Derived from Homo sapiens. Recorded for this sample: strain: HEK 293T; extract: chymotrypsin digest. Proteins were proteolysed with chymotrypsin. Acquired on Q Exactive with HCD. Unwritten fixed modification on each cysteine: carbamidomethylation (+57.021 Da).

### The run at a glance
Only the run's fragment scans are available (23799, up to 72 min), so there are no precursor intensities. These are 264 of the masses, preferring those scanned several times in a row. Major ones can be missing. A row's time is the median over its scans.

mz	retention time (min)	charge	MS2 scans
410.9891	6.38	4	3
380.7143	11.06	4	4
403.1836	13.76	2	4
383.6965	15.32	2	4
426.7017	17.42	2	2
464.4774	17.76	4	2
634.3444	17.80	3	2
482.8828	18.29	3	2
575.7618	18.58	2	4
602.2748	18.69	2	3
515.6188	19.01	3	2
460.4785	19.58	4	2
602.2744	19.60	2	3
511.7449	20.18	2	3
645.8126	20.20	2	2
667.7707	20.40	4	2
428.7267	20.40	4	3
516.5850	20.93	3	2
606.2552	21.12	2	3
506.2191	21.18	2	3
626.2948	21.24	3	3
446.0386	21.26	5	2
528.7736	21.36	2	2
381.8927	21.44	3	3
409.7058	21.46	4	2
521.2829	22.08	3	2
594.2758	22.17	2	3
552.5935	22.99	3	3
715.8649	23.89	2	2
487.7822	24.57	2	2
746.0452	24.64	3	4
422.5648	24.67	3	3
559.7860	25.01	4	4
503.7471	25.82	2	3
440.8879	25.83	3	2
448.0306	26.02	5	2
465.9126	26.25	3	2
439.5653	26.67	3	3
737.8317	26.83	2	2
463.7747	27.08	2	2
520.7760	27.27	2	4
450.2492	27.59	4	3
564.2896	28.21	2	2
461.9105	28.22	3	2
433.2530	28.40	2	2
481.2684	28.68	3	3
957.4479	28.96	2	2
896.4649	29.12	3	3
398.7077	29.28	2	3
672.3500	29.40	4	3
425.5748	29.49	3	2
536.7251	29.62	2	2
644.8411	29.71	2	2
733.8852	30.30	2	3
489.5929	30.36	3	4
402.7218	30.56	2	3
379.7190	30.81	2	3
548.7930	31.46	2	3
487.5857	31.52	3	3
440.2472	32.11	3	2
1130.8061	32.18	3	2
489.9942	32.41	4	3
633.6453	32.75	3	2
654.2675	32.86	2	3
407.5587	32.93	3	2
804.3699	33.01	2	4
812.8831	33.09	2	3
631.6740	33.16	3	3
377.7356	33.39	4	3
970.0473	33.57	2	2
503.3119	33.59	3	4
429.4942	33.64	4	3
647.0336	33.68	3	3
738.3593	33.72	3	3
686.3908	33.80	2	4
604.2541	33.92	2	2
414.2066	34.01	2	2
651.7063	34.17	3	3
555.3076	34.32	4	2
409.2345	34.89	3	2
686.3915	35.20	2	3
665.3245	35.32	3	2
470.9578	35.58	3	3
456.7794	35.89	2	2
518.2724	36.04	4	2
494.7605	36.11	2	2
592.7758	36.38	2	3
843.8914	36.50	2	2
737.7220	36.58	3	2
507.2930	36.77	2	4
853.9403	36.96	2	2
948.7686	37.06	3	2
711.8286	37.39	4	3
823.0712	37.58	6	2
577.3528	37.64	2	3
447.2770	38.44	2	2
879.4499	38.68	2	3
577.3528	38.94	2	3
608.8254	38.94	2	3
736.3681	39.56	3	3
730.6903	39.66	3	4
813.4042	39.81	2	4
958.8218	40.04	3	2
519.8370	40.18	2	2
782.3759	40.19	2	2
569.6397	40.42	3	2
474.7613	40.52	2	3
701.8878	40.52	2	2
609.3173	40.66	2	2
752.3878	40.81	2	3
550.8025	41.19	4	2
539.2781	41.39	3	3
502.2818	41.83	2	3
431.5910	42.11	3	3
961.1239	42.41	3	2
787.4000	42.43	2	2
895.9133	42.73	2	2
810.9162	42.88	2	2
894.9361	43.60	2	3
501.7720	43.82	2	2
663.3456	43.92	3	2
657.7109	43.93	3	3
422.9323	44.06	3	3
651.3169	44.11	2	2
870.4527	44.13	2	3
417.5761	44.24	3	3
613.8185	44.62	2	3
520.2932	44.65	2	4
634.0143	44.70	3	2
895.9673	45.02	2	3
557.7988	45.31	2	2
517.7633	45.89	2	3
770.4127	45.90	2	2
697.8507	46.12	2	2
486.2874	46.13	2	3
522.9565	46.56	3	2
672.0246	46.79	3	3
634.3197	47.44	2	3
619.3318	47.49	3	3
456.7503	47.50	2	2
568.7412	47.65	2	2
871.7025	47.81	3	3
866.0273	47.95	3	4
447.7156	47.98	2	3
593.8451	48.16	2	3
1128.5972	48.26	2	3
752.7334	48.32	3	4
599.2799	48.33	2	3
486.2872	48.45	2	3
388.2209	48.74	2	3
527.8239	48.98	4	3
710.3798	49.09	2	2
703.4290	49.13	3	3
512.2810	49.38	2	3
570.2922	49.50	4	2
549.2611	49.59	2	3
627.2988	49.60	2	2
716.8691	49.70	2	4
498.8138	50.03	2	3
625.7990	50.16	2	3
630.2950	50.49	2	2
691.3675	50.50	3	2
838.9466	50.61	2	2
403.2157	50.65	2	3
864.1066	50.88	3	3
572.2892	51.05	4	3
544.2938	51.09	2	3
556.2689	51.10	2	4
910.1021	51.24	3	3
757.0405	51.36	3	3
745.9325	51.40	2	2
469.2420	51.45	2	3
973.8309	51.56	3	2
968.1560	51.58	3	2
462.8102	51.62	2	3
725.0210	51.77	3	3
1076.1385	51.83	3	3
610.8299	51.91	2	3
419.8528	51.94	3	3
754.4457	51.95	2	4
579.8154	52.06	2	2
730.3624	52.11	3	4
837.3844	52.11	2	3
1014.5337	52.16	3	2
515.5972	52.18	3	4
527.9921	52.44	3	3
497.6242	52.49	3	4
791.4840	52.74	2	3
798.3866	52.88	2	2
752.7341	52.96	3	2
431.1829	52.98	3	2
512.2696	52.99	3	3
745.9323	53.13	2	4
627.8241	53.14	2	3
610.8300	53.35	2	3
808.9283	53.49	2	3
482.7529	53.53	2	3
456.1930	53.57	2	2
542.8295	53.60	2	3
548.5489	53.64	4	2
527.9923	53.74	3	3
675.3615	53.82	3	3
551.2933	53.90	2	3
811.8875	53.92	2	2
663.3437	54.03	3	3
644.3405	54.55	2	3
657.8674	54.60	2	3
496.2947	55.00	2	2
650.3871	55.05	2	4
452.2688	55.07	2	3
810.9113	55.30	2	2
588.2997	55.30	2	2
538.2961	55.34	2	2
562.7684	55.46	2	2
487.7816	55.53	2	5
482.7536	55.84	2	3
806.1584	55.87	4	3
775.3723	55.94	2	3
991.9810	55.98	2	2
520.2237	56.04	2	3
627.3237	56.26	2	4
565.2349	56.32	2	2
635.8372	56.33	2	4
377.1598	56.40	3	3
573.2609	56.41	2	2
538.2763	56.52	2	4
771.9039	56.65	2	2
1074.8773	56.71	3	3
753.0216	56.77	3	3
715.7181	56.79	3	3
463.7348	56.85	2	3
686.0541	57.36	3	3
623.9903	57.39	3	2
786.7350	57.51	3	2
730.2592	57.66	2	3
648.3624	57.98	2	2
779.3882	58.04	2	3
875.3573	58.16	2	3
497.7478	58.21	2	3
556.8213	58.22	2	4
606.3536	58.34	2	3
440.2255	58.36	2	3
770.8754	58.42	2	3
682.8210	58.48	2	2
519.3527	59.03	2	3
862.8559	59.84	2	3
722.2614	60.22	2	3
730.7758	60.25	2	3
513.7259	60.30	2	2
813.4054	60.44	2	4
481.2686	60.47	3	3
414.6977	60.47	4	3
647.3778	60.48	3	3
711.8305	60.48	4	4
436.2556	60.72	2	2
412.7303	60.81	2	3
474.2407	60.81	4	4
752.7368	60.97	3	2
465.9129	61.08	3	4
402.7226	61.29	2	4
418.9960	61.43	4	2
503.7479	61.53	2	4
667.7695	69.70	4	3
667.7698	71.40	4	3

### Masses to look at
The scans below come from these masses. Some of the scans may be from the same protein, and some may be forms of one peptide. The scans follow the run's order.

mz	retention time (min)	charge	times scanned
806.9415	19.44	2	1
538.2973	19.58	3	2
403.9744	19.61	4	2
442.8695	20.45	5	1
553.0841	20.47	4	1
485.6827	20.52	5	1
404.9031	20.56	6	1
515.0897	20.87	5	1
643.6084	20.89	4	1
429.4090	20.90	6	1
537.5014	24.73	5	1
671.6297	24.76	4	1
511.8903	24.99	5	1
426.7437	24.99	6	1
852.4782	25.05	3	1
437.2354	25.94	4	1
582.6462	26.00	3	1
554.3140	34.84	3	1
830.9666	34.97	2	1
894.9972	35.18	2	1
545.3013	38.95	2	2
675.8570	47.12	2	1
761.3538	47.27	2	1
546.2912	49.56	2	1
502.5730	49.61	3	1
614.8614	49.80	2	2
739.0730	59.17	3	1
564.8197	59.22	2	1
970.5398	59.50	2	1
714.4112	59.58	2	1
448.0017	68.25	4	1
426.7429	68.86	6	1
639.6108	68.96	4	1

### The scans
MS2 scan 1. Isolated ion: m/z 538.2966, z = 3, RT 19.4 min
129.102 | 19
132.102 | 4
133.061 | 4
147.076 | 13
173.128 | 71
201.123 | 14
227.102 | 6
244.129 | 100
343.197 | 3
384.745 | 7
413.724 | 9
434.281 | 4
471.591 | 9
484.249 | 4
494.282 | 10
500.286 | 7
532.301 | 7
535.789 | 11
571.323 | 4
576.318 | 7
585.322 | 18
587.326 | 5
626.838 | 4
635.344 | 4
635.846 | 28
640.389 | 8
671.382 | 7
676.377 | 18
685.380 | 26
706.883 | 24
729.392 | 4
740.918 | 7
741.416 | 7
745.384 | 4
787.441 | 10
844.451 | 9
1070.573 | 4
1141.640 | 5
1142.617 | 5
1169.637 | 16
Ranked matches:
1) SISGKRSAPGGGSKVPQ	0.90
What each peak is:
ion	m/z
y2	244.129
a2	173.128
b14^2	635.846
b15^2	685.380
y15^2	706.883
b15-H2O^2	676.377
b2	201.123
y1	147.076
b8	787.441
y9^2	413.724
y15^3	471.591
y2-NH3	227.102
y11-NH3^2	484.249
y8	729.392
b14-H2O^2	626.838
y3	343.197

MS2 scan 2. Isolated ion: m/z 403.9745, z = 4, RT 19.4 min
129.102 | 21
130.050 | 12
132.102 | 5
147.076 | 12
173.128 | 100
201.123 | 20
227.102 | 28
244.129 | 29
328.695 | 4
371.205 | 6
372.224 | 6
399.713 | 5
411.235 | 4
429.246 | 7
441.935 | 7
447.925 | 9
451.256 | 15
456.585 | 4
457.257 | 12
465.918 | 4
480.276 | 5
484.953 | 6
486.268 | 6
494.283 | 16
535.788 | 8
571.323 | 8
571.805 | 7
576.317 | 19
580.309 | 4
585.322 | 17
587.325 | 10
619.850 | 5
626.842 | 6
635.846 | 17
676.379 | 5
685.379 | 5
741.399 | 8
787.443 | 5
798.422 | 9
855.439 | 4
The same neutral mass as scan 1, at another charge and at about the same time. Recurring here: scan 1's b2, b8, b14^2, b15^2, y1 and y2.
Ranked matches:
1) SISGKRSAPGGGSKVPQ	0.90
What each peak is:
ion	m/z
a2	173.128
y2	244.129
y2-NH3	227.102
b2	201.123
b14^2	635.846
y1-NH3	130.050
b15^3	457.257
y1	147.076
GSKV internal	372.224
b14-H2O^2	626.842
b15^2	685.379
b15-H2O^2	676.379
b8	787.443
precursor-NH3^4	399.713

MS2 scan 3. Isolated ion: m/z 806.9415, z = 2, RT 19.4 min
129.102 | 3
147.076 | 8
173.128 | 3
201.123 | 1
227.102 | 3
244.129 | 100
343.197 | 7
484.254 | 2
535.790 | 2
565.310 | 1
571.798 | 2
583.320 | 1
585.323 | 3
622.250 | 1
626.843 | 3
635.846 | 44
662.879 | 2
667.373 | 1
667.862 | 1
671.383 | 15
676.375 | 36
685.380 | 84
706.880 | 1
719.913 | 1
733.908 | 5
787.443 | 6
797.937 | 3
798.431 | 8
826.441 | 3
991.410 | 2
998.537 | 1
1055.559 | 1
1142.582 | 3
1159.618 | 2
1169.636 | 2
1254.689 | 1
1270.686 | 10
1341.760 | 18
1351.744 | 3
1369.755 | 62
The same neutral mass as scan 2, in a different charge state and at about the same time. Recurring here: that scan's b2, b8, b14^2, b15^2, y1 and y2.
Ranked matches:
1) SISGKRSAPGGGSKVPQ	0.99
What each peak is:
ion	m/z
y2	244.129
b15^2	685.380
b15	1369.755
b14^2	635.846
b15-H2O^2	676.375
a15	1341.760
b14	1270.686
y1	147.076
precursor-NH3^2	798.431
y3	343.197
b8	787.443
b16^2	733.908
precursor-H2O^2	797.937
a2	173.128
y2-NH3	227.102
b15-H2O	1351.744
b14-H2O^2	626.843
b13	1142.582
y9	826.441
b13^2	571.798
PGGGSK internal	484.254
b12	1055.559
b2	201.123
y15^2	706.880
b11	998.537

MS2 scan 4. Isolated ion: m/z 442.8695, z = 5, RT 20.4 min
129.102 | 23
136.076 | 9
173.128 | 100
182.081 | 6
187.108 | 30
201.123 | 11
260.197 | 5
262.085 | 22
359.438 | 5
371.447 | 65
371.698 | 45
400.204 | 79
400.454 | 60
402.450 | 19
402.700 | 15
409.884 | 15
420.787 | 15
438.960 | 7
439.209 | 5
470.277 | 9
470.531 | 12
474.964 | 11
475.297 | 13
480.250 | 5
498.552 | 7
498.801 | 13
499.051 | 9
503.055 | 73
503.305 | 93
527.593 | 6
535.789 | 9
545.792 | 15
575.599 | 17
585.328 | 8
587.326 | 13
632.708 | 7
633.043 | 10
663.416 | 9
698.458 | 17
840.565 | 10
Ranked matches:
1) SISGKRSAPGGGSKVPQKKVKL as its M+1 isotope	0.60
What each peak is:
ion	m/z
a2	173.128
y7^2	420.787
y14^3 M+1	475.297
b2	201.123
y14^3	474.964
y7	840.565
y13^2	663.416
y2	260.197

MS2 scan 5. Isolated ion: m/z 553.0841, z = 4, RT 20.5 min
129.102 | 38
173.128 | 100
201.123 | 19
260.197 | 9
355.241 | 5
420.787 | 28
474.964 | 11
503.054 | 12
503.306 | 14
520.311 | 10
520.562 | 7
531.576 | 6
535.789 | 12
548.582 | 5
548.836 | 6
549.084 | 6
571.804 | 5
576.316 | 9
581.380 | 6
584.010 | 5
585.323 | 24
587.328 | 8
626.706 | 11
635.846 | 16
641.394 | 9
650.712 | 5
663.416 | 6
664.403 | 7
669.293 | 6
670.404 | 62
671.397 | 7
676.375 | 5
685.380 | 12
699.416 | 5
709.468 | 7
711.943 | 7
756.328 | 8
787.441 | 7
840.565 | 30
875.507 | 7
Against scan 2, the neutral mass is about 596.44 Da heavier. The peaks in common include that scan's b2, b8, b14^2 and b15^2. Moved by the same mass: that scan's y2 to 840.565 (y7 here).
Ranked matches:
1) SISGKRSAPGGGSKVPQKKVKL	0.90
What each peak is:
ion	m/z
a2	173.128
y20^3	670.404
y7	840.565
y7^2	420.787
b2	201.123
b14^2	635.846
y20^4 M+1	503.306
y20^4	503.054
b15^2	685.380
y14^3	474.964
y2	260.197
y19^3	641.394
b8	787.441
y14^2	711.943
PQKKVK internal	709.468
PQKKV internal	581.380
precursor-H2O^4 M+1	548.836
precursor-H2O^4 M+2	549.084
y13^2	663.416
precursor-H2O^4	548.582
b13^2	571.804
b20^3	650.712
b15-H2O^2	676.375

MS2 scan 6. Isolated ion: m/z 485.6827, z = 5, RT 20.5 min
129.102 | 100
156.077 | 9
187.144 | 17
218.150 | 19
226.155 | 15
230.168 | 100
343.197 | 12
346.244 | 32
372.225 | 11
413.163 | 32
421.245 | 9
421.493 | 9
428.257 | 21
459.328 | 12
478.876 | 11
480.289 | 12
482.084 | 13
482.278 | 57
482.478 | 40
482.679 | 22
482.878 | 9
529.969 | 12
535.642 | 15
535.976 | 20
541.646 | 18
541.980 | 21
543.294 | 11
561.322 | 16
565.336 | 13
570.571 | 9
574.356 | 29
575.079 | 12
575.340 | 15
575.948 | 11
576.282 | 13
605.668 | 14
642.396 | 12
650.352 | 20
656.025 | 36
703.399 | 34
Ranked matches:
1) KKQEKTPKTPKGPSSVEDIKAK	0.90
What each peak is:
ion	m/z
b2^2	129.102
y4^2	230.168
precursor-NH3^5	482.278
precursor-NH3^5 M+1	482.478
b18^3	656.025
y6	703.399
y3	346.244
y5	574.356
precursor-NH3^5 M+2	482.679
b15^3 M+1	541.980
y2	218.150
b15^3	541.646
y16^3	561.322
b10-NH3^2	575.340
PK internal	226.155
precursor-H2O^5	482.084
y6-H2O^2	343.197
y4	459.328
b5	642.396
b6^2	372.225
precursor-NH3^5 M+3	482.878

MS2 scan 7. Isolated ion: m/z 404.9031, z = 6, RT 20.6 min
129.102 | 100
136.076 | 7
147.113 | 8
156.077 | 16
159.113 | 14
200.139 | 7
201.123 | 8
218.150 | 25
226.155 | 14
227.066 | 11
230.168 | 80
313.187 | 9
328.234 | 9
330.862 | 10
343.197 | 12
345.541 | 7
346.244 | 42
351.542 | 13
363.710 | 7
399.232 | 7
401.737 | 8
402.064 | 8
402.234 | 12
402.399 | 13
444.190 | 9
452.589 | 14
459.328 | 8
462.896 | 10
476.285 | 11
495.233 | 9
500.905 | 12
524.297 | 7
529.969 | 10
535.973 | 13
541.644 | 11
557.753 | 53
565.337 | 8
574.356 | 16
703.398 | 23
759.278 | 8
The same neutral mass as scan 6, in a different charge state and at about the same time. The peaks in common include scan 6's b2^2, b15^3, y2, y3, y4, y4^2, y5 and y6.
Ranked matches:
1) KKQEKTPKTPKGPSSVEDIKAK	0.90
What each peak is:
ion	m/z
b2^2	129.102
y4^2	230.168
y3	346.244
y2	218.150
y6	703.398
y5	574.356
PK internal	226.155
y13^3	452.589
precursor-NH3^6 M+2	402.399
precursor-NH3^6 M+1	402.234
y6-H2O^2	343.197
b15^3	541.644
b8-NH3^2	476.285
b5-NH3^2	313.187
y3-H2O	328.234
y4	459.328
y2-NH3	201.123
y1	147.113
y7^2	401.737
precursor-NH3^6	402.064
y2-H2O	200.139
b6-NH3^2	363.710

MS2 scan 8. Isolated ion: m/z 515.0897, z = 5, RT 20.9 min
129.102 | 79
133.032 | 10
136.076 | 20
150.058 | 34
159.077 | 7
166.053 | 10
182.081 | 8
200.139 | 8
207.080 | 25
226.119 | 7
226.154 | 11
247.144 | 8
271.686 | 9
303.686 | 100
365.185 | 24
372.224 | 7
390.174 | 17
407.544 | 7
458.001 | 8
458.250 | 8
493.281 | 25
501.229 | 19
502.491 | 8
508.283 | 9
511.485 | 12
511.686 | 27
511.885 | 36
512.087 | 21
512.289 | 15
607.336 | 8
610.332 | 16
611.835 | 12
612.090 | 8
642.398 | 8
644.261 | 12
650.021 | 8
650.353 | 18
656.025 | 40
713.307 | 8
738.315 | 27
Against scan 6, this peptide measures about 147.03 Da heavier. Recurring here: scan 6's b2^2, b5, b6^2 and b18^3. Shifted by that mass, divided by the ion's charge: scan 6's y2 to 365.185 (y3 here), y3 to 493.281 (y4 here), y4^2 to 303.686 (y5^2 here), y16^3 to 610.332 (y17^3 here).
Ranked matches:
1) KKQEKTPKTPKGPSSVEDIKAKM(+15.99)	0.90
What each peak is:
ion	m/z
y5^2	303.686
b2^2	129.102
b18^3	656.025
precursor-NH3^5 M+1	511.885
precursor-NH3^5	511.686
y4	493.281
y3	365.185
precursor-NH3^5 M+2	512.087
y17^3	610.332
precursor-NH3^5 M+3	512.289
precursor-H2O^5	511.485
PK internal	226.154
y1	166.053
y5-CH4SO^2	271.686
KA internal	200.139
b5	642.398
y4^2	247.144
y11^3	407.544
b6^2	372.224

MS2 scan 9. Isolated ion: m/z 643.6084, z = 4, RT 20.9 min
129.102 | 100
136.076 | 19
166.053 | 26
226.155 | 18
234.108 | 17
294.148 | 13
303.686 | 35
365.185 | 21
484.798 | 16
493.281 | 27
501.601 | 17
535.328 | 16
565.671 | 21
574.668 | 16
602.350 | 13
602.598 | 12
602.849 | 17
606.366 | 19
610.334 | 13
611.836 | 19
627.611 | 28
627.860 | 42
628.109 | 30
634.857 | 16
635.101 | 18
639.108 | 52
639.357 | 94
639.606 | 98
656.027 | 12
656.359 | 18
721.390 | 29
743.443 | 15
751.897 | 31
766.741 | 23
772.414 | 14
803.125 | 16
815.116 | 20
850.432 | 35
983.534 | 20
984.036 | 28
Same neutral mass as scan 8, in a different charge state and at about the same time. The peaks in common include scan 8's b2^2, b18^3, y1, y3, y4, y5^2 and y17^3.
Ranked matches:
1) KKQEKTPKTPKGPSSVEDIKAKM(+15.99)	0.99
What each peak is:
ion	m/z
b2^2	129.102
precursor-NH3^4 M+1	639.606
precursor-NH3^4	639.357
precursor-H2O^4	639.108
precursor-CH4SO^4 M+1	627.860
y5^2	303.686
y7	850.432
y14^2	751.897
precursor-CH4SO^4 M+2	628.109
y6	721.390
precursor-CH4SO^4	627.611
b18^2 M+1	984.036
y4	493.281
y1	166.053
y3	365.185
y22^3	815.116
b18^2	983.534
y5	606.366
PK internal	226.155
b18^3 M+1	656.359
y14^3	501.601
b8^2	484.798
b16^3	574.668
b6	743.443
y21^3	772.414
y17^3	610.334
y2	294.148
b18^3	656.027

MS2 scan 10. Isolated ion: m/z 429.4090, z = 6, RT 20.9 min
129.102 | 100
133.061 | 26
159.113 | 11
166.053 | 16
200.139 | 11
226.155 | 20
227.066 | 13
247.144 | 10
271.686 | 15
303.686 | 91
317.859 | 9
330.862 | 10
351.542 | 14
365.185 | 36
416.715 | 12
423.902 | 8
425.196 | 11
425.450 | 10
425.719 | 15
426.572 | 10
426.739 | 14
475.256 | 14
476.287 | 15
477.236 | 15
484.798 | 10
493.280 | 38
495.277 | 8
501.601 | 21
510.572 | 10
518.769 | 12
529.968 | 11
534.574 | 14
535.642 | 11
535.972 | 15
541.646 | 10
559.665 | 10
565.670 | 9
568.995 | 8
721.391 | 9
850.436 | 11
The same neutral mass as scan 8, at another charge and at about the same time. The peaks in common include scan 8's b2^2, y1, y3, y4, y4^2 and y5^2.
Ranked matches:
1) KKQEKTPKTPKGPSSVEDIKAKM(+15.99)	0.99
What each peak is:
ion	m/z
b2^2	129.102
y5^2	303.686
y4	493.280
y3	365.185
y14^3	501.601
PK internal	226.155
y1	166.053
y7^2	425.719
b8-NH3^2	476.287
y5-CH4SO^2	271.686
precursor-NH3^6 M+1	426.739
y8^2	475.256
y7-H2O^2	416.715
y9^2	518.769
KA internal	200.139
y7	850.436
precursor-NH3^6	426.572
y4^2	247.144
b8^2	484.798
b15^3	541.646
y6	721.391

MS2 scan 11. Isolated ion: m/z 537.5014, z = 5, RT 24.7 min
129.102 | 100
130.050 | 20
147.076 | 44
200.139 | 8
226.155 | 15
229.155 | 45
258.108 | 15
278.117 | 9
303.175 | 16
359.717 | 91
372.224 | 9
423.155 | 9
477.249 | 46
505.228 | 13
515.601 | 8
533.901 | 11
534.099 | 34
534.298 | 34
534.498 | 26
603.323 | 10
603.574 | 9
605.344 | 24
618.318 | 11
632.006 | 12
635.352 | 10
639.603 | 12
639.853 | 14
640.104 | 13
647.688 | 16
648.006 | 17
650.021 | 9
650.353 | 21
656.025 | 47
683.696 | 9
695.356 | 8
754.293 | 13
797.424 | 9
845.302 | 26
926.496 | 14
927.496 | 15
Against scan 6, this peptide measures about 259.09 Da heavier. The peaks in common include scan 6's b2^2, b6^2 and b18^3. Shifted by that mass, divided by the ion's charge: scan 6's y2 to 477.249 (y4 here), y3 to 605.344 (y5 here), y4^2 to 359.717 (y6^2 here), y16^3 to 647.688 (y18^3 here).
Ranked matches:
1) KKQEKTPKTPKGPSSVEDIKAKMQ	0.90
What each peak is:
ion	m/z
b2^2	129.102
y6^2	359.717
b18^3	656.025
y4	477.249
y1	147.076
precursor-NH3^5	534.099
precursor-NH3^5 M+1	534.298
precursor-NH3^5 M+2	534.498
y5	605.344
y1-NH3	130.050
y5^2	303.175
y18^3	647.688
PK internal	226.155
QE internal	258.108
y11^2	618.318
precursor-H2O^5	533.901
b6^2	372.224
y2	278.117
y13^2	695.356
KA internal	200.139

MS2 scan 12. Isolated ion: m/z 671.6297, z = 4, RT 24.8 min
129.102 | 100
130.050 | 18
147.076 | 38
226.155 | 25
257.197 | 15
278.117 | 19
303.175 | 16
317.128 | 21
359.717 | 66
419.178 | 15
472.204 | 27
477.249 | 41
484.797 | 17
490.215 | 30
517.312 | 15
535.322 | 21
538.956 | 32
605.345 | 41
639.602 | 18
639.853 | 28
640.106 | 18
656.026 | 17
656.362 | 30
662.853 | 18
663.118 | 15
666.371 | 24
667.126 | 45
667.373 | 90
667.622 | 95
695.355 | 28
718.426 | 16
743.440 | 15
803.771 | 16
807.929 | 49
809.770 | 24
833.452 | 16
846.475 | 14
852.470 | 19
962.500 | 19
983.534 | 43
Same neutral mass as scan 11, in a different charge state and at about the same time. The peaks in common include scan 11's b18^3, y1, y2, y4, y5, y5^2, y6^2 and y13^2.
Ranked matches:
1) KKQEKTPKTPKGPSSVEDIKAKMQ	0.90
What each peak is:
ion	m/z
b2^2	129.102
precursor-NH3^4 M+1	667.622
precursor-NH3^4	667.373
y6^2	359.717
y15^2	807.929
precursor-H2O^4	667.126
b18^2	983.534
y4	477.249
y5	605.345
y1	147.076
y15^3	538.956
b18^3 M+1	656.362
y23^4 M+1	639.853
y13^2	695.355
PK internal	226.155
y22^3	809.770
b9^2	535.322
y2	278.117
y8	962.500
y23^3	852.470
y23^4 M+2	640.106
y23^4	639.602
y1-NH3	130.050
b8^2	484.797
b18^3	656.026
y5^2	303.175
y7	833.452
y6	718.426
b6	743.440
b2	257.197
b23^3	846.475

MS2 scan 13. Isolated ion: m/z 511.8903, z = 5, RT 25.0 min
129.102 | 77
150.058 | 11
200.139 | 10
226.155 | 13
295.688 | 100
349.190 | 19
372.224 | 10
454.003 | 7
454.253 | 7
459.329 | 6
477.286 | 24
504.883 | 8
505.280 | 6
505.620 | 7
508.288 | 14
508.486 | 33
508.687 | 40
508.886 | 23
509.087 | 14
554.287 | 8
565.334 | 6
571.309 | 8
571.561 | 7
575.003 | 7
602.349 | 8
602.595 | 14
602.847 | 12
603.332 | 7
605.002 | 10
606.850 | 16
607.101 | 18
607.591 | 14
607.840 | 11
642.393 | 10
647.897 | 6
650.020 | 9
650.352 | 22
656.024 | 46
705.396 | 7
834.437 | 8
Relative to scan 9, the neutral mass is about 15.99 Da lighter. Recurring here: scan 9's b2^2 and b18^3. Moved by the same mass, divided by the ion's charge: scan 9's y1 to 150.058, y3 to 349.190, y4 to 477.286, y5^2 to 295.688, y6 to 705.396.
Ranked matches:
1) KKQEKTPKTPKGPSSVEDIKAKM	0.99
What each peak is:
ion	m/z
y5^2	295.688
b2^2	129.102
b18^3	656.024
precursor-NH3^5 M+1	508.687
precursor-NH3^5	508.486
y4	477.286
precursor-NH3^5 M+2	508.886
y3	349.190
precursor-NH3^5 M+3	509.087
precursor-H2O^5	508.288
PK internal	226.155
y1	150.058
b6^2	372.224
y17^3	605.002
b5	642.393
KA internal	200.139
y7	834.437
y10^2	554.287
y6	705.396
b11^2	647.897

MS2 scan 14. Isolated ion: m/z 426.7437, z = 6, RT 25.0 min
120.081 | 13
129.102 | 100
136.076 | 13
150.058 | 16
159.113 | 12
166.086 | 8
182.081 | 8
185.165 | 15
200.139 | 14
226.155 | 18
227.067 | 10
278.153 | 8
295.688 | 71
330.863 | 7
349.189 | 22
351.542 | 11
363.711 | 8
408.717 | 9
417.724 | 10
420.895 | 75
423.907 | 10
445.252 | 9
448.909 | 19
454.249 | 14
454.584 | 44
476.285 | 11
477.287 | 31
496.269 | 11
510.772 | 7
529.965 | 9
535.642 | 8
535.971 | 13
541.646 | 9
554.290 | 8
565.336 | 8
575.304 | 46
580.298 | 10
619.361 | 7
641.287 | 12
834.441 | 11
The same neutral mass as scan 13, at another charge and at about the same time. Recurring here: that scan's b2^2, y1, y3, y4, y5^2, y7 and y10^2.
Ranked matches:
1) KKQEKTPKTPKGPSSVEDIKAKM	0.99
What each peak is:
ion	m/z
b2^2	129.102
y5^2	295.688
y4	477.287
y3	349.189
PK internal	226.155
y1	150.058
KA internal	200.139
b8-NH3^2	476.285
y14^3	496.269
y7	834.441
y7^2	417.724
precursor-NH3^6	423.907
b15^3	541.646
y7-H2O^2	408.717
y10^2	554.290
b6-NH3^2	363.711
y2	278.153
y9^2	510.772

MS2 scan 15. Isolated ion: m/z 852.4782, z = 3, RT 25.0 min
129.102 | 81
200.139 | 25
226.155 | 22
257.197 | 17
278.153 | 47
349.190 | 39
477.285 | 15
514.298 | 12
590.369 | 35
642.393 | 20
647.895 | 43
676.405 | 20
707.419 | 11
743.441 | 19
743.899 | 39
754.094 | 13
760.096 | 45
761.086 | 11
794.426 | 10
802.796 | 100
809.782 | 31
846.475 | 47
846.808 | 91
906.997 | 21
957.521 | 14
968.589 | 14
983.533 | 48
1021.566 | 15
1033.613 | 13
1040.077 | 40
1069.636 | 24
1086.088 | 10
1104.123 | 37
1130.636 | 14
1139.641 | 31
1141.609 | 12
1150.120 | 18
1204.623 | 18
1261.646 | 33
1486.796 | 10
The same neutral mass as scan 13, in a different charge state and at about the same time. Shared peaks include scan 13's b2^2, b5, b11^2, y3 and y4.
Ranked matches:
1) KKQEKTPKTPKGPSSVEDIKAKM	0.99
What each peak is:
ion	m/z
precursor-NH3^3	846.808
b2^2	129.102
b18^2	983.533
y2	278.153
precursor-H2O^3	846.475
b11^2	647.895
b19^2	1040.077
y3	349.190
y14^2	743.899
b20^2	1104.123
y5	590.369
y12	1261.646
b21^2	1139.641
y22^3	809.782
KA internal	200.139
b9	1069.636
PK internal	226.155
y17^2	906.997
b5	642.393
b12^2	676.405
b6	743.441
y11	1204.623
y21^2	1150.120
b2	257.197
y4	477.285
y19^2	1021.566
b8	968.589
b21-H2O^2	1130.636
y18^2	957.521
b4	514.298
y21-NH3^2	1141.609
y14	1486.796
y20^2	1086.088
y15^2	794.426

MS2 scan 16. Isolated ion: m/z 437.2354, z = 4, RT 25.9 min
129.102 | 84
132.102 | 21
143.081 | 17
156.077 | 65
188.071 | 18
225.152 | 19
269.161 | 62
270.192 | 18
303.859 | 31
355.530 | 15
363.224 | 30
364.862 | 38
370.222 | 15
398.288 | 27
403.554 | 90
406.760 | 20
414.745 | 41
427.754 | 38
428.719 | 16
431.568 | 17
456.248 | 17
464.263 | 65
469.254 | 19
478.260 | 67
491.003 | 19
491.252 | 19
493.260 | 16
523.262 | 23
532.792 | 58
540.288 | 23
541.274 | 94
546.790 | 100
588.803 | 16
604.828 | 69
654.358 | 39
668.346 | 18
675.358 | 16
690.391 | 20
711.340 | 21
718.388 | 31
Ranked matches:
1) RLKCGSGPVHISGQHL	0.99
What each peak is:
ion	m/z
b10^2	546.790
y5	541.274
b9^2	478.260
y2	269.161
y6	654.358
b10^3	364.862
b3	398.288
y5-H2O	523.262
y1	132.102
b9-H2O^2	469.254
b2	270.192
b12^3	431.568
b14^3	493.260
b13^2	675.358

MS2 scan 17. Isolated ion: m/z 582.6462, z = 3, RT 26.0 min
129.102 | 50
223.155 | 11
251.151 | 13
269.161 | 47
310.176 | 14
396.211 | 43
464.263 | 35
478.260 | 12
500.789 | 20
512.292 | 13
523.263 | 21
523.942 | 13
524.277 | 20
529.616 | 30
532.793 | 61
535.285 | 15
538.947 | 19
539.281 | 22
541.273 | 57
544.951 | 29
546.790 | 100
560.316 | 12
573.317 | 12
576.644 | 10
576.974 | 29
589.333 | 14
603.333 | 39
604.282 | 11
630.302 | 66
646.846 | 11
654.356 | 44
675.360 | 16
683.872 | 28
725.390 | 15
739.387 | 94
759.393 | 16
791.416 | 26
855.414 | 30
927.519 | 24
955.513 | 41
Same neutral mass as scan 16, in a different charge state and at about the same time. The peaks in common include scan 16's b9^2, b10^2, b13^2, y2, y5 and y6.
Ranked matches:
1) RLKCGSGPVHISGQHL	0.90
What each peak is:
ion	m/z
b10^2	546.790
b14^2	739.387
y5	541.273
y2	269.161
y6	654.356
y7^2	396.211
b9	955.513
b11^2	603.333
precursor-NH3^3	576.974
y7	791.416
a9	927.519
y5-H2O	523.263
b7	759.393
b13^2	675.360
y2-H2O	251.151
b9^2	478.260
b12^2	646.846
precursor-H2O^3	576.644

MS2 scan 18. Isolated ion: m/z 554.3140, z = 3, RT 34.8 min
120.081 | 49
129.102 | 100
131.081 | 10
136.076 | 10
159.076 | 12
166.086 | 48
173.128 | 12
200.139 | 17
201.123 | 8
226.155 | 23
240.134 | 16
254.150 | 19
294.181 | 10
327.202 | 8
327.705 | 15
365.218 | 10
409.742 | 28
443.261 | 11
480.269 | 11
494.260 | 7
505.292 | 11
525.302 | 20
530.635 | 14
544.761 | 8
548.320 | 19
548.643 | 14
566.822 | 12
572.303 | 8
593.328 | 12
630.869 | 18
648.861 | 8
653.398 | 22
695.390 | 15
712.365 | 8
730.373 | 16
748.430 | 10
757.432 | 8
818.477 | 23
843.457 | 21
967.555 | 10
Ranked matches:
1) ASIEKGGSLPKVEAKF	0.99
What each peak is:
ion	m/z
F immonium	120.081
y1	166.086
y7^2	409.742
PK internal	226.155
y7	818.477
PKVEAK internal	653.398
b9	843.457
PKVEA internal	525.302
b3-H2O	254.150
y12^2	630.869
AK internal	200.139
b8	730.373
y13^2	695.390
y15^3	530.635
precursor-NH3^3	548.643
y11^2	566.822
b2	159.076
SI-CO internal	173.128
y5	593.328
b15^2	748.430
a2	131.081
y3	365.218
y2	294.181
b13^2	648.861
SI internal	201.123
b8-H2O	712.365
y4	494.260

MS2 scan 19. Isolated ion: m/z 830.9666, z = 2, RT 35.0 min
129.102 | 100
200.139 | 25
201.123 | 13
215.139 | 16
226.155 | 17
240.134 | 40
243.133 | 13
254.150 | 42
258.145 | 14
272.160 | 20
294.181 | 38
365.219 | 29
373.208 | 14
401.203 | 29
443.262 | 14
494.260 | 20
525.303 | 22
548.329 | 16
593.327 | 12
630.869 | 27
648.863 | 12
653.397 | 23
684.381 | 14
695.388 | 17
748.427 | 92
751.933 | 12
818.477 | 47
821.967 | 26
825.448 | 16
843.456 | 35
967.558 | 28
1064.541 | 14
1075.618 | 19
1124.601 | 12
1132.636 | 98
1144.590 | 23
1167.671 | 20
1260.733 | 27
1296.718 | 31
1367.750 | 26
The same neutral mass as scan 18, in a different charge state and at about the same time. Shared peaks include scan 18's b15^2, y2, y3, y4, y5, y7, y12^2 and y13^2.
Ranked matches:
1) ASIEKGGSLPKVEAKF	0.99
What each peak is:
ion	m/z
y11	1132.636
b15^2	748.427
y7	818.477
b3-H2O	254.150
EK-H2O internal	240.134
y2	294.181
b9	843.456
b13	1296.718
y3	365.219
b4	401.203
y12	1260.733
y12^2	630.869
b14	1367.750
precursor-H2O^2	821.967
AK internal	200.139
PKVEAK internal	653.397
PKVEA internal	525.303
b12	1167.671
y4	494.260
b3	272.160
y10	1075.618
PK internal	226.155
y13^2	695.388
IE-CO internal	215.139
b9-H2O	825.448
b14^2	684.381
a4	373.208
EK internal	258.145
SI internal	201.123
IE internal	243.133
y5	593.327
y14^2	751.933
b13^2	648.863

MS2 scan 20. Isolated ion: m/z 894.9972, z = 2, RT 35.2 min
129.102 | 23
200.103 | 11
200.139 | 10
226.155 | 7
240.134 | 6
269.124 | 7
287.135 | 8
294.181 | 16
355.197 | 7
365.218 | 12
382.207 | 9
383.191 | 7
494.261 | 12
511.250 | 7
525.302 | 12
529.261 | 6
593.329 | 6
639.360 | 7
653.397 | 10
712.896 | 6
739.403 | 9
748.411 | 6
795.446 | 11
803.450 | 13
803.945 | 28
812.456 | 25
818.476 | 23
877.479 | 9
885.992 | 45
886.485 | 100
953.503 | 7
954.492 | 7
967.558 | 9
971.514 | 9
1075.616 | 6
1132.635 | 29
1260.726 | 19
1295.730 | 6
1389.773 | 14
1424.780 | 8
Compared with scan 18, the neutral mass is about 128.06 Da heavier. Shared peaks include that scan's y2, y3, y4, y5 and y7. Moved by the same mass, divided by the ion's charge: that scan's b2 to 287.135 (b3 here), b9 to 971.514 (b10 here), b13^2 to 712.896 (b14^2 here), b15^2 to 812.456 (b16^2 here).
Ranked matches:
1) QASIEKGGSLPKVEAKF	0.99
What each peak is:
ion	m/z
precursor-NH3^2	886.485
precursor-H2O^2	885.992
y11	1132.635
b16-NH3^2	803.945
b16^2	812.456
y7	818.476
y12	1260.726
y2	294.181
y13	1389.773
b16-H2O^2	803.450
y3	365.218
PKVEA internal	525.302
y4	494.261
b2	200.103
y15^2	795.446
AK internal	200.139
PKVEAK internal	653.397
b10	971.514
b4-H2O	382.207
b15-H2O^2	739.403
b14	1424.780
b3	287.135
b5-H2O	511.250
GSLP internal	355.197
b4-NH3	383.191
b13-H2O^2	639.360
b10-NH3	954.492
b10-H2O	953.503
b3-H2O	269.124
PK internal	226.155
b5	529.261
y5	593.329
y10	1075.616
b13	1295.730
b14^2	712.896
b15^2	748.411

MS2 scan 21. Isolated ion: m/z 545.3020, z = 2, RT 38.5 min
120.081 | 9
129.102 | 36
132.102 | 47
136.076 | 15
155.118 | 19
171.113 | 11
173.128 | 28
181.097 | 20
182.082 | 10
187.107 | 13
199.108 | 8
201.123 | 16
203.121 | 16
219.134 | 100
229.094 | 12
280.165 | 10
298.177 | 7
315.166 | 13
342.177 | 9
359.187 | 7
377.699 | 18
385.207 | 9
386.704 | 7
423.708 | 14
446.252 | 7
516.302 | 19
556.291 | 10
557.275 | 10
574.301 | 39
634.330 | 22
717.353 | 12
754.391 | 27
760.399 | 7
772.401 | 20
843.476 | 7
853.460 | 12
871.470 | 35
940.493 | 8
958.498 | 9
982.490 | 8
Ranked matches:
1) KMSVQPTVSL	0.99
What each peak is:
ion	m/z
y2	219.134
y1	132.102
b5	574.301
b8	871.470
b7-H2O	754.391
b7	772.401
PT-H2O internal	181.097
y5	516.302
b7-H2O^2	377.699
y2-H2O	201.123
SV internal	187.107
SVQ internal	315.166
b8-H2O	853.460
PT-CO internal	171.113
b5-H2O	556.291
b5-NH3	557.275
PTV-H2O internal	280.165
b9	958.498
PTVS internal	385.207
b9-H2O	940.493
PT internal	199.108
a8	843.476
b7^2	386.704
PTV internal	298.177

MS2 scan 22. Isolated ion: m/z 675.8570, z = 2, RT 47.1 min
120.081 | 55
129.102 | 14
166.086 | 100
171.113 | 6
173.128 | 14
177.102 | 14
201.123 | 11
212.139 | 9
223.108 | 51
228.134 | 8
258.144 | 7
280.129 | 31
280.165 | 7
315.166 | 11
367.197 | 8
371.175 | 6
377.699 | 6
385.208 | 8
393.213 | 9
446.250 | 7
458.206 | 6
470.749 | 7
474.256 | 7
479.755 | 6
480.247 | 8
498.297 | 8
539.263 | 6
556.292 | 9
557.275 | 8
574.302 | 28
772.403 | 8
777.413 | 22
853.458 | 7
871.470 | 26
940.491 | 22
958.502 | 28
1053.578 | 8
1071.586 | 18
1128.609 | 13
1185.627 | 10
Relative to scan 21, this peptide measures about 261.11 Da heavier. The peaks in common include that scan's b5, b7, b8 and b9. Moved by the same mass: that scan's y1 to 393.213 (y4 here), y2 to 480.247 (y5 here), y5 to 777.413 (y8 here).
Ranked matches:
1) KMSVQPTVSLGGF	0.99
What each peak is:
ion	m/z
y1	166.086
F immonium	120.081
y2	223.108
y3	280.129
b9	958.502
b5	574.302
b8	871.470
y8	777.413
b9-H2O	940.491
b10	1071.586
TV-CO internal	173.128
b11	1128.609
SVQ internal	315.166
TV internal	201.123
b12	1185.627
y4	393.213
b5-H2O	556.292
b10-H2O	1053.578
b7	772.403
VQ internal	228.134
b5-NH3	557.275
y5	480.247
PTVS internal	385.208
SLG internal	258.144
b9-H2O^2	470.749
b8-H2O	853.458
LG internal	171.113
b7-H2O^2	377.699
b9^2	479.755

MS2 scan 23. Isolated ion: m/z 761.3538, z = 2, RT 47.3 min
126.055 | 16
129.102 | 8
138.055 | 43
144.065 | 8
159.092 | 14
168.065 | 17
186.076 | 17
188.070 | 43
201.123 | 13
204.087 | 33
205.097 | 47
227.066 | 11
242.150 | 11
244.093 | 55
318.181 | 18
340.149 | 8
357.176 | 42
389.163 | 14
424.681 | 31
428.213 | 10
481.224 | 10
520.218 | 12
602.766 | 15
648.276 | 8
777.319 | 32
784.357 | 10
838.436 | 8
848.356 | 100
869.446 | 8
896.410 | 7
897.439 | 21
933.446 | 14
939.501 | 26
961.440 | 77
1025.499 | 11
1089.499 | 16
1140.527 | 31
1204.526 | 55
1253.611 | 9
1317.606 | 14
Ranked matches:
1) RM(+15.99)TDQEAIQDLW	0.99
What each peak is:
ion	m/z
b7	848.356
b8	961.440
DQ internal	244.093
b10	1204.526
y1	205.097
IQD internal	357.176
b6	777.319
b10-CH4SO	1140.527
b7^2	424.681
b8-CH4SO	897.439
y2	318.181
b9	1089.499
b10^2	602.766
a8	933.446
b6^2	389.163
W immonium	159.092
b11	1317.606
b4	520.218
b9-CH4SO	1025.499
IQ internal	242.150
b7-CH4SO	784.357
AIQD internal	428.213
b8^2	481.224
b11-CH4SO	1253.611
b5	648.276

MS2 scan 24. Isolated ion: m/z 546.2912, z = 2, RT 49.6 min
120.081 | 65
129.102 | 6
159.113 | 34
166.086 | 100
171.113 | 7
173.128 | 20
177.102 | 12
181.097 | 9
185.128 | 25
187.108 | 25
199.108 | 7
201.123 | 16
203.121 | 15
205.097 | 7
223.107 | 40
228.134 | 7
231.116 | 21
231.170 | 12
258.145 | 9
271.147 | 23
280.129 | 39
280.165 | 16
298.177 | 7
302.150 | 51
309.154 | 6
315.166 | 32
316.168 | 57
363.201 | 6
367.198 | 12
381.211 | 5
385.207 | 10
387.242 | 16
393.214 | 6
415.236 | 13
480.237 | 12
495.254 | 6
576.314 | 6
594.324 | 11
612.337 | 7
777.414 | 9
Relative to scan 22, the neutral mass is about 259.13 Da lighter. Shared peaks include that scan's y1, y2, y3, y4 and y8. Moved by the same mass: that scan's b5 to 315.166 (b3 here), b8 to 612.337 (b6 here).
Ranked matches:
1) SVQPTVSLGGF	0.99
What each peak is:
ion	m/z
y1	166.086
F immonium	120.081
y2	223.107
y3	280.129
a2	159.113
b3	315.166
b2	187.108
TV-CO internal	173.128
PTV-H2O internal	280.165
TV internal	201.123
b6-H2O	594.324
PTVS internal	385.207
y8	777.414
PT-H2O internal	181.097
SLG internal	258.145
VQ internal	228.134
y2-H2O	205.097
b6	612.337
PTV internal	298.177
PT internal	199.108
LG internal	171.113
b5-H2O	495.254
y4	393.214

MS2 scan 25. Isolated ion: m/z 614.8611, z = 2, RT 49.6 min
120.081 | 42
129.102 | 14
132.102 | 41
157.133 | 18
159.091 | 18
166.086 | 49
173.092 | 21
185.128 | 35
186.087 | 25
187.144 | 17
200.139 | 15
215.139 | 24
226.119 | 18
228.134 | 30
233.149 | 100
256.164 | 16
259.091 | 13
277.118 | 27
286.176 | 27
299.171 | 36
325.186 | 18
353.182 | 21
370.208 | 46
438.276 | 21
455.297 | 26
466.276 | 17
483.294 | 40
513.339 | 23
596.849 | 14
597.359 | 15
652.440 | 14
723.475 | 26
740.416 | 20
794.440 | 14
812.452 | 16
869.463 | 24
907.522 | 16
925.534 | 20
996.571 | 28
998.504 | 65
Ranked matches:
1) EGSPIKVTLATL	0.90
What each peak is:
ion	m/z
y2	233.149
y1	132.102
b10	996.571
y3-H2O	286.176
y2-H2O	215.139
b9	925.534
b8	812.452
b9-H2O	907.522
PIKVTL internal	652.440
b8-H2O	794.440

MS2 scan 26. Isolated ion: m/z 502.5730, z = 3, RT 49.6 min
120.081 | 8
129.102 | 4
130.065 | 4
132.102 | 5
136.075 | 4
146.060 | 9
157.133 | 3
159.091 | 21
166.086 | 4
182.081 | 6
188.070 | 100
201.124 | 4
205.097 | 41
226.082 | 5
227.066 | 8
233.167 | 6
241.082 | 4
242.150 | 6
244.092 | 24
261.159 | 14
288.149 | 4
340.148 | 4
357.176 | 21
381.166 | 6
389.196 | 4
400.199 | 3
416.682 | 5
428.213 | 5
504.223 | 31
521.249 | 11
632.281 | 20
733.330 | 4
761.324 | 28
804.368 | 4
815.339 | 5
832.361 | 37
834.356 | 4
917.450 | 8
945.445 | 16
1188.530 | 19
Compared with scan 23, the neutral mass is about 16.00 Da lighter. The peaks in common include scan 23's y1. Moved by the same mass, divided by the ion's charge: that scan's b4 to 504.223, b5 to 632.281, b6 to 761.324, b6^2 to 381.166, b7 to 832.361.
Ranked matches:
1) RMTDQEAIQDLW	0.99
What each peak is:
ion	m/z
y1	205.097
b7	832.361
b4	504.223
b6	761.324
DQ internal	244.092
IQD internal	357.176
W immonium	159.091
b5	632.281
b10	1188.530
b8	945.445
a8	917.450
IQ internal	242.150
b6^2	381.166
AIQD internal	428.213
b7^2	416.682
b7-NH3	815.339
b2	288.149
a7	804.368
b3	389.196
a6	733.330

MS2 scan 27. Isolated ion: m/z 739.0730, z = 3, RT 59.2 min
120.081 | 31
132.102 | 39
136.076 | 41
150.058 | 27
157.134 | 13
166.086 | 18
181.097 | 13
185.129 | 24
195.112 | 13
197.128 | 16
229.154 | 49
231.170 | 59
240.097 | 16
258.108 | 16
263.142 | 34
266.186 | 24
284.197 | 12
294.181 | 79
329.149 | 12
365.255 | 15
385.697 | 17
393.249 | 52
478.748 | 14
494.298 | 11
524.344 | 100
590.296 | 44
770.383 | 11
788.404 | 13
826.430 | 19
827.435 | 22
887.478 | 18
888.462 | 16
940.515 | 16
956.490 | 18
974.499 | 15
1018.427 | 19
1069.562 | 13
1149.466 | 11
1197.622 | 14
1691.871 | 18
Ranked matches:
1) KM(+15.99)SVQPTVSLGGFEITPPVVL	0.90
What each peak is:
ion	m/z
y5	524.344
PPV internal	294.181
y2	231.170
PPVV internal	393.249
b5	590.296
y1	132.102
F immonium	120.081
b16	1691.871
b9-H2O	956.490
b7-H2O^2	385.697
PV internal	197.128
b9	974.499
b9-H2O^2	478.748
b7	788.404
b10-H2O	1069.562
PP internal	195.112
b7-H2O	770.383

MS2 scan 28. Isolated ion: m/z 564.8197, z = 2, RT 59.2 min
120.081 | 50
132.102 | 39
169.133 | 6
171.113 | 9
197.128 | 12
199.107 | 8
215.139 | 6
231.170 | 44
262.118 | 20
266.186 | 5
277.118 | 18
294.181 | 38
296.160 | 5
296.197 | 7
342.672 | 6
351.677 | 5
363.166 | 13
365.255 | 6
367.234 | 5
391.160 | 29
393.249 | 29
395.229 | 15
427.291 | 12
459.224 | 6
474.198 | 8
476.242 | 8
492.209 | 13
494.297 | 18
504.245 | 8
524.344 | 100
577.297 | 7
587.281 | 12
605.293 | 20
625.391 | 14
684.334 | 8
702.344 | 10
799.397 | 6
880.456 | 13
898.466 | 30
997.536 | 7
Against scan 27, the neutral mass is about 1086.57 Da lighter. Recurring here: that scan's y1, y2 and y5. Shifted by that mass: that scan's b16 to 605.293 (b6 here).
Ranked matches:
1) GGFEITPPVVL	0.99
What each peak is:
ion	m/z
y5	524.344
F immonium	120.081
y2	231.170
y1	132.102
PPV internal	294.181
b9	898.466
b4	391.160
PPVV internal	393.249
b3	262.118
b6	605.293
FE internal	277.118
TPPV internal	395.229
y6	625.391
a4	363.166
b9-H2O	880.456
PV internal	197.128
y4	427.291
b6-H2O	587.281
b7	702.344
TP-CO internal	171.113
b7-H2O	684.334
TP internal	199.107
b5	504.245
a6	577.297
PVV internal	296.197
b10	997.536
IT internal	215.139
PV-CO internal	169.133
b8	799.397
TPP internal	296.160

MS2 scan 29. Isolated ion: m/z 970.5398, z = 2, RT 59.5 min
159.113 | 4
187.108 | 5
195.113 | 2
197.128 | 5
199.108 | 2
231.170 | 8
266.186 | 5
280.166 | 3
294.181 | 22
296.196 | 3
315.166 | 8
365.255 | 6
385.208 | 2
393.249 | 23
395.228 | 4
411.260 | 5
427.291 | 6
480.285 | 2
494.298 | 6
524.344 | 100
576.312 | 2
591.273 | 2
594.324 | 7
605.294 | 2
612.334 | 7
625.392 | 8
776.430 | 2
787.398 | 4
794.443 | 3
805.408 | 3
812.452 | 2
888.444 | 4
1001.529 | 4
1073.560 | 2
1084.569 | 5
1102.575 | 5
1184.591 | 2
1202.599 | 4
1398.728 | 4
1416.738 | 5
Relative to scan 28, the neutral mass is about 811.44 Da heavier. Recurring here: scan 28's y2, y4, y5 and y6. Shifted by that mass: that scan's b3 to 1073.560 (b11 here), b4 to 1202.599 (b12 here), b6 to 1416.738 (b14 here).
Ranked matches:
1) SVQPTVSLGGFEITPPVVL	0.99
What each peak is:
ion	m/z
y5	524.344
PPVV internal	393.249
PPV internal	294.181
b3	315.166
y6	625.392
y2	231.170
b6	612.334
b6-H2O	594.324
y4	427.291
b2	187.108
PV internal	197.128
b14	1416.738
b14-H2O	1398.728
TPPV internal	395.228
a2	159.113
b12	1202.599
PVV internal	296.196
b8-H2O	794.443
b8	812.452
PP internal	195.113
b11	1073.560
PT internal	199.108
PTVS internal	385.208
b12-H2O	1184.591

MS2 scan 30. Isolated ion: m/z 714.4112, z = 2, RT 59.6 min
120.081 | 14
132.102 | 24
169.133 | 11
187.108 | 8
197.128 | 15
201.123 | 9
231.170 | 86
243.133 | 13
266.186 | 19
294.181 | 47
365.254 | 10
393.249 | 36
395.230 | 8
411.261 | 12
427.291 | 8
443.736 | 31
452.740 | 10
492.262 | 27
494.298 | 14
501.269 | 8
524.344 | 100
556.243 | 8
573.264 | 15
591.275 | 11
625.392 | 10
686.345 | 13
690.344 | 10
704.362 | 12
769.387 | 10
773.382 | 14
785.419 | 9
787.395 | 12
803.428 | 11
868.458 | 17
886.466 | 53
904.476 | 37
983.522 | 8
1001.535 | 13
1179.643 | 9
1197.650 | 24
Relative to scan 28, this peptide measures about 299.18 Da heavier. The peaks in common include that scan's y1, y2, y4, y5 and y6. Moved by the same mass: scan 28's b4 to 690.344 (b7 here), b5 to 803.428 (b8 here), b6 to 904.476 (b9 here), b7 to 1001.535 (b10 here), b9 to 1197.650 (b12 here).
Ranked matches:
1) VSLGGFEITPPVVL	0.99
What each peak is:
ion	m/z
y5	524.344
y2	231.170
b9-H2O	886.466
PPV internal	294.181
b9	904.476
PPVV internal	393.249
b12	1197.650
y1	132.102
PV internal	197.128
F immonium	120.081
b10	1001.535
EI internal	243.133
b8	803.428
PV-CO internal	169.133
y6	625.392
b7	690.344
SL internal	201.123
b12-H2O	1179.643
b8-H2O	785.419
b10-H2O	983.522
y4	427.291
TPPV internal	395.230
b2	187.108

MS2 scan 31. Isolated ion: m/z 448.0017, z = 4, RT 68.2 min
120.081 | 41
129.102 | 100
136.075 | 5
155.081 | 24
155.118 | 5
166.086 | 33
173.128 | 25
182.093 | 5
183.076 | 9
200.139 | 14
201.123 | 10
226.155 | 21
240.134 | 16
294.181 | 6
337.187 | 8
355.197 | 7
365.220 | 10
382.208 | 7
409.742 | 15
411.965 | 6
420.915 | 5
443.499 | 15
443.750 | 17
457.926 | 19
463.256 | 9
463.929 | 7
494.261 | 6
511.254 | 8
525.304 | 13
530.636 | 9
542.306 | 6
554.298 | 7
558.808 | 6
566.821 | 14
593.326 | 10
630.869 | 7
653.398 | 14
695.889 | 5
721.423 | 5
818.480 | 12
The same neutral mass as scan 20, in a different charge state, but 33 min later. Recurring here: that scan's y2, y3, y4, y5 and y7.
Ranked matches:
1) QASIEKGGSLPKVEAKF	0.99
What each peak is:
ion	m/z
F immonium	120.081
y1	166.086
SI-CO internal	173.128
PK internal	226.155
precursor-NH3^4	443.750
precursor-H2O^4	443.499
y7^2	409.742
AK internal	200.139
y11^2	566.821
PKVEAK internal	653.398
PKVEA internal	525.304
y7	818.480
y5	593.326
SI internal	201.123
y3	365.220
y15^3	530.636
b2-NH3	183.076
b5-H2O	511.254
y12^2	630.869
y13^3	463.929
GSLP internal	355.197
b4-H2O	382.208
y4	494.261
y2	294.181
y6	721.423
y12^3	420.915
b2-H2O	182.093

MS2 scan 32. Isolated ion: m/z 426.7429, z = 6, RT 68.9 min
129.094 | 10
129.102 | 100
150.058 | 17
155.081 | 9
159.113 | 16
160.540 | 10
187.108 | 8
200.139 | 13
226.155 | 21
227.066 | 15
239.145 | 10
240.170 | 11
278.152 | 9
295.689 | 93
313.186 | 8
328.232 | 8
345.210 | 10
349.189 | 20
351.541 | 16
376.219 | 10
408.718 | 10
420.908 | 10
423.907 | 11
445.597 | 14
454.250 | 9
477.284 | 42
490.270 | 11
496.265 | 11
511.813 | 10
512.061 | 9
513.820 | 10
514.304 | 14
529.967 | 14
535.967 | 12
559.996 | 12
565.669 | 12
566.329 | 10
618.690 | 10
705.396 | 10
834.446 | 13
Same neutral mass as scan 15, in a different charge state, but 44 min later. The peaks in common include that scan's b2^2, b4, y2, y3 and y4.
Ranked matches:
1) KKQEKTPKTPKGPSSVEDIKAKM	0.90
What each peak is:
ion	m/z
b2^2	129.102
y5^2	295.689
y4	477.284
PK internal	226.155
y3	349.189
y1	150.058
SV-CO internal	159.113
b4	514.304
KA internal	200.139
y7	834.446
y14^3	496.265
precursor-NH3^6	423.907
b2-NH3	240.170
y6	705.396
y4^2	239.145
y7-H2O^2	408.718
y2	278.152
GP internal	155.081
b5-NH3^2	313.186
SV internal	187.108
KAK internal	328.232

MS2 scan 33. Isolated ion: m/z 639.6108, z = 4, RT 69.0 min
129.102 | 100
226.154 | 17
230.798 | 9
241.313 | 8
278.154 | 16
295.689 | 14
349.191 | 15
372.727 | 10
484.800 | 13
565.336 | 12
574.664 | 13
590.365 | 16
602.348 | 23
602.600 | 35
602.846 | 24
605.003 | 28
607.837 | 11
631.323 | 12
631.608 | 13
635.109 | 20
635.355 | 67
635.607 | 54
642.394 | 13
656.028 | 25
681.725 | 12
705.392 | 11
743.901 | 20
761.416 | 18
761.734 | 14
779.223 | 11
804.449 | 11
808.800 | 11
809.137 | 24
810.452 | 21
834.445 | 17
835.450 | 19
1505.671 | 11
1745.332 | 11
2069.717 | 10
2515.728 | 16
Same neutral mass as scan 32, in a different charge state and at about the same time. Shared peaks include scan 32's b2^2, y2, y3, y5^2, y6 and y7.
Ranked matches:
1) KKQEKTPKTPKGPSSVEDIKAKM	0.99
What each peak is:
ion	m/z
b2^2	129.102
precursor-NH3^4	635.355
precursor-NH3^4 M+1	635.607
y17^3	605.003
b18^3	656.028
precursor-H2O^4	635.109
y14^2	743.901
y7 M+1	835.450
y7	834.445
PK internal	226.154
y2	278.154
y5	590.365
y3	349.191
y5^2	295.689
b5	642.394
b16^3	574.664
b8^2	484.800
y12^2	631.323
y6	705.392

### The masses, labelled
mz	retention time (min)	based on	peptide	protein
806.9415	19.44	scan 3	SISGKRSAPGGGSKVPQ	NPM1
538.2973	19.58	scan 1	SISGKRSAPGGGSKVPQ	NPM1
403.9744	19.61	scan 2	SISGKRSAPGGGSKVPQ	NPM1
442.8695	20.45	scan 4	SISGKRSAPGGGSKVPQKKVKL as its M+1 isotope (uncertain)	NPM1, if the peptide is right
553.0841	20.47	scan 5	SISGKRSAPGGGSKVPQKKVKL	NPM1
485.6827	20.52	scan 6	KKQEKTPKTPKGPSSVEDIKAK	NPM1
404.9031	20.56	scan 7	KKQEKTPKTPKGPSSVEDIKAK	NPM1
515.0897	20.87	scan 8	KKQEKTPKTPKGPSSVEDIKAKM(+15.99)	NPM1
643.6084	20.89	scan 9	KKQEKTPKTPKGPSSVEDIKAKM(+15.99)	NPM1
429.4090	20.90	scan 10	KKQEKTPKTPKGPSSVEDIKAKM(+15.99)	NPM1
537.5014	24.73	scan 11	KKQEKTPKTPKGPSSVEDIKAKMQ	NPM1
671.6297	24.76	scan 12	KKQEKTPKTPKGPSSVEDIKAKMQ	NPM1
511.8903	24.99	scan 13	KKQEKTPKTPKGPSSVEDIKAKM	NPM1
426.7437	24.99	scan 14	KKQEKTPKTPKGPSSVEDIKAKM	NPM1
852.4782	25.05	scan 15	KKQEKTPKTPKGPSSVEDIKAKM	NPM1
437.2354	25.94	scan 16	RLKCGSGPVHISGQHL	NPM1
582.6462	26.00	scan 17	RLKCGSGPVHISGQHL	NPM1
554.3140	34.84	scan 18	ASIEKGGSLPKVEAKF	NPM1
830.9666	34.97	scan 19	ASIEKGGSLPKVEAKF	NPM1
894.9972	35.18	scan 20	QASIEKGGSLPKVEAKF	NPM1
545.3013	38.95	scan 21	KMSVQPTVSL	NPM1
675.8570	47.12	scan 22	KMSVQPTVSLGGF	NPM1
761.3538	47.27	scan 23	RM(+15.99)TDQEAIQDLW	NPM1
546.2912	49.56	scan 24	SVQPTVSLGGF	NPM1
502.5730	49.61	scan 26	RMTDQEAIQDLW	NPM1
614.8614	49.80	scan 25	EGSPIKVTLATL	NPM1
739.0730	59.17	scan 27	KM(+15.99)SVQPTVSLGGFEITPPVVL	NPM1
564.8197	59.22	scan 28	GGFEITPPVVL	NPM1
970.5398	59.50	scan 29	SVQPTVSLGGFEITPPVVL	NPM1
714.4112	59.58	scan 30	VSLGGFEITPPVVL	NPM1
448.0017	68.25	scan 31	QASIEKGGSLPKVEAKF	NPM1
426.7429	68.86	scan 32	KKQEKTPKTPKGPSSVEDIKAKM	NPM1
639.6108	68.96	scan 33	KKQEKTPKTPKGPSSVEDIKAKM	NPM1

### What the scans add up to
- Scans 1, 2, 3, 5, 6, 7, 8, 9, 10, 11, 12, 13, 14, 15, 16, 17, 18, 19, 20, 21, 22, 23, 24, 25, 26, 27, 28, 29, 30, 31, 32 and 33: 17 peptides of Nucleophosmin (NPM1, P06748). These scans cover residues 68-116, 137-158, 229-268 and 277-288 of its 294 residues. Scan 4 may belong here too.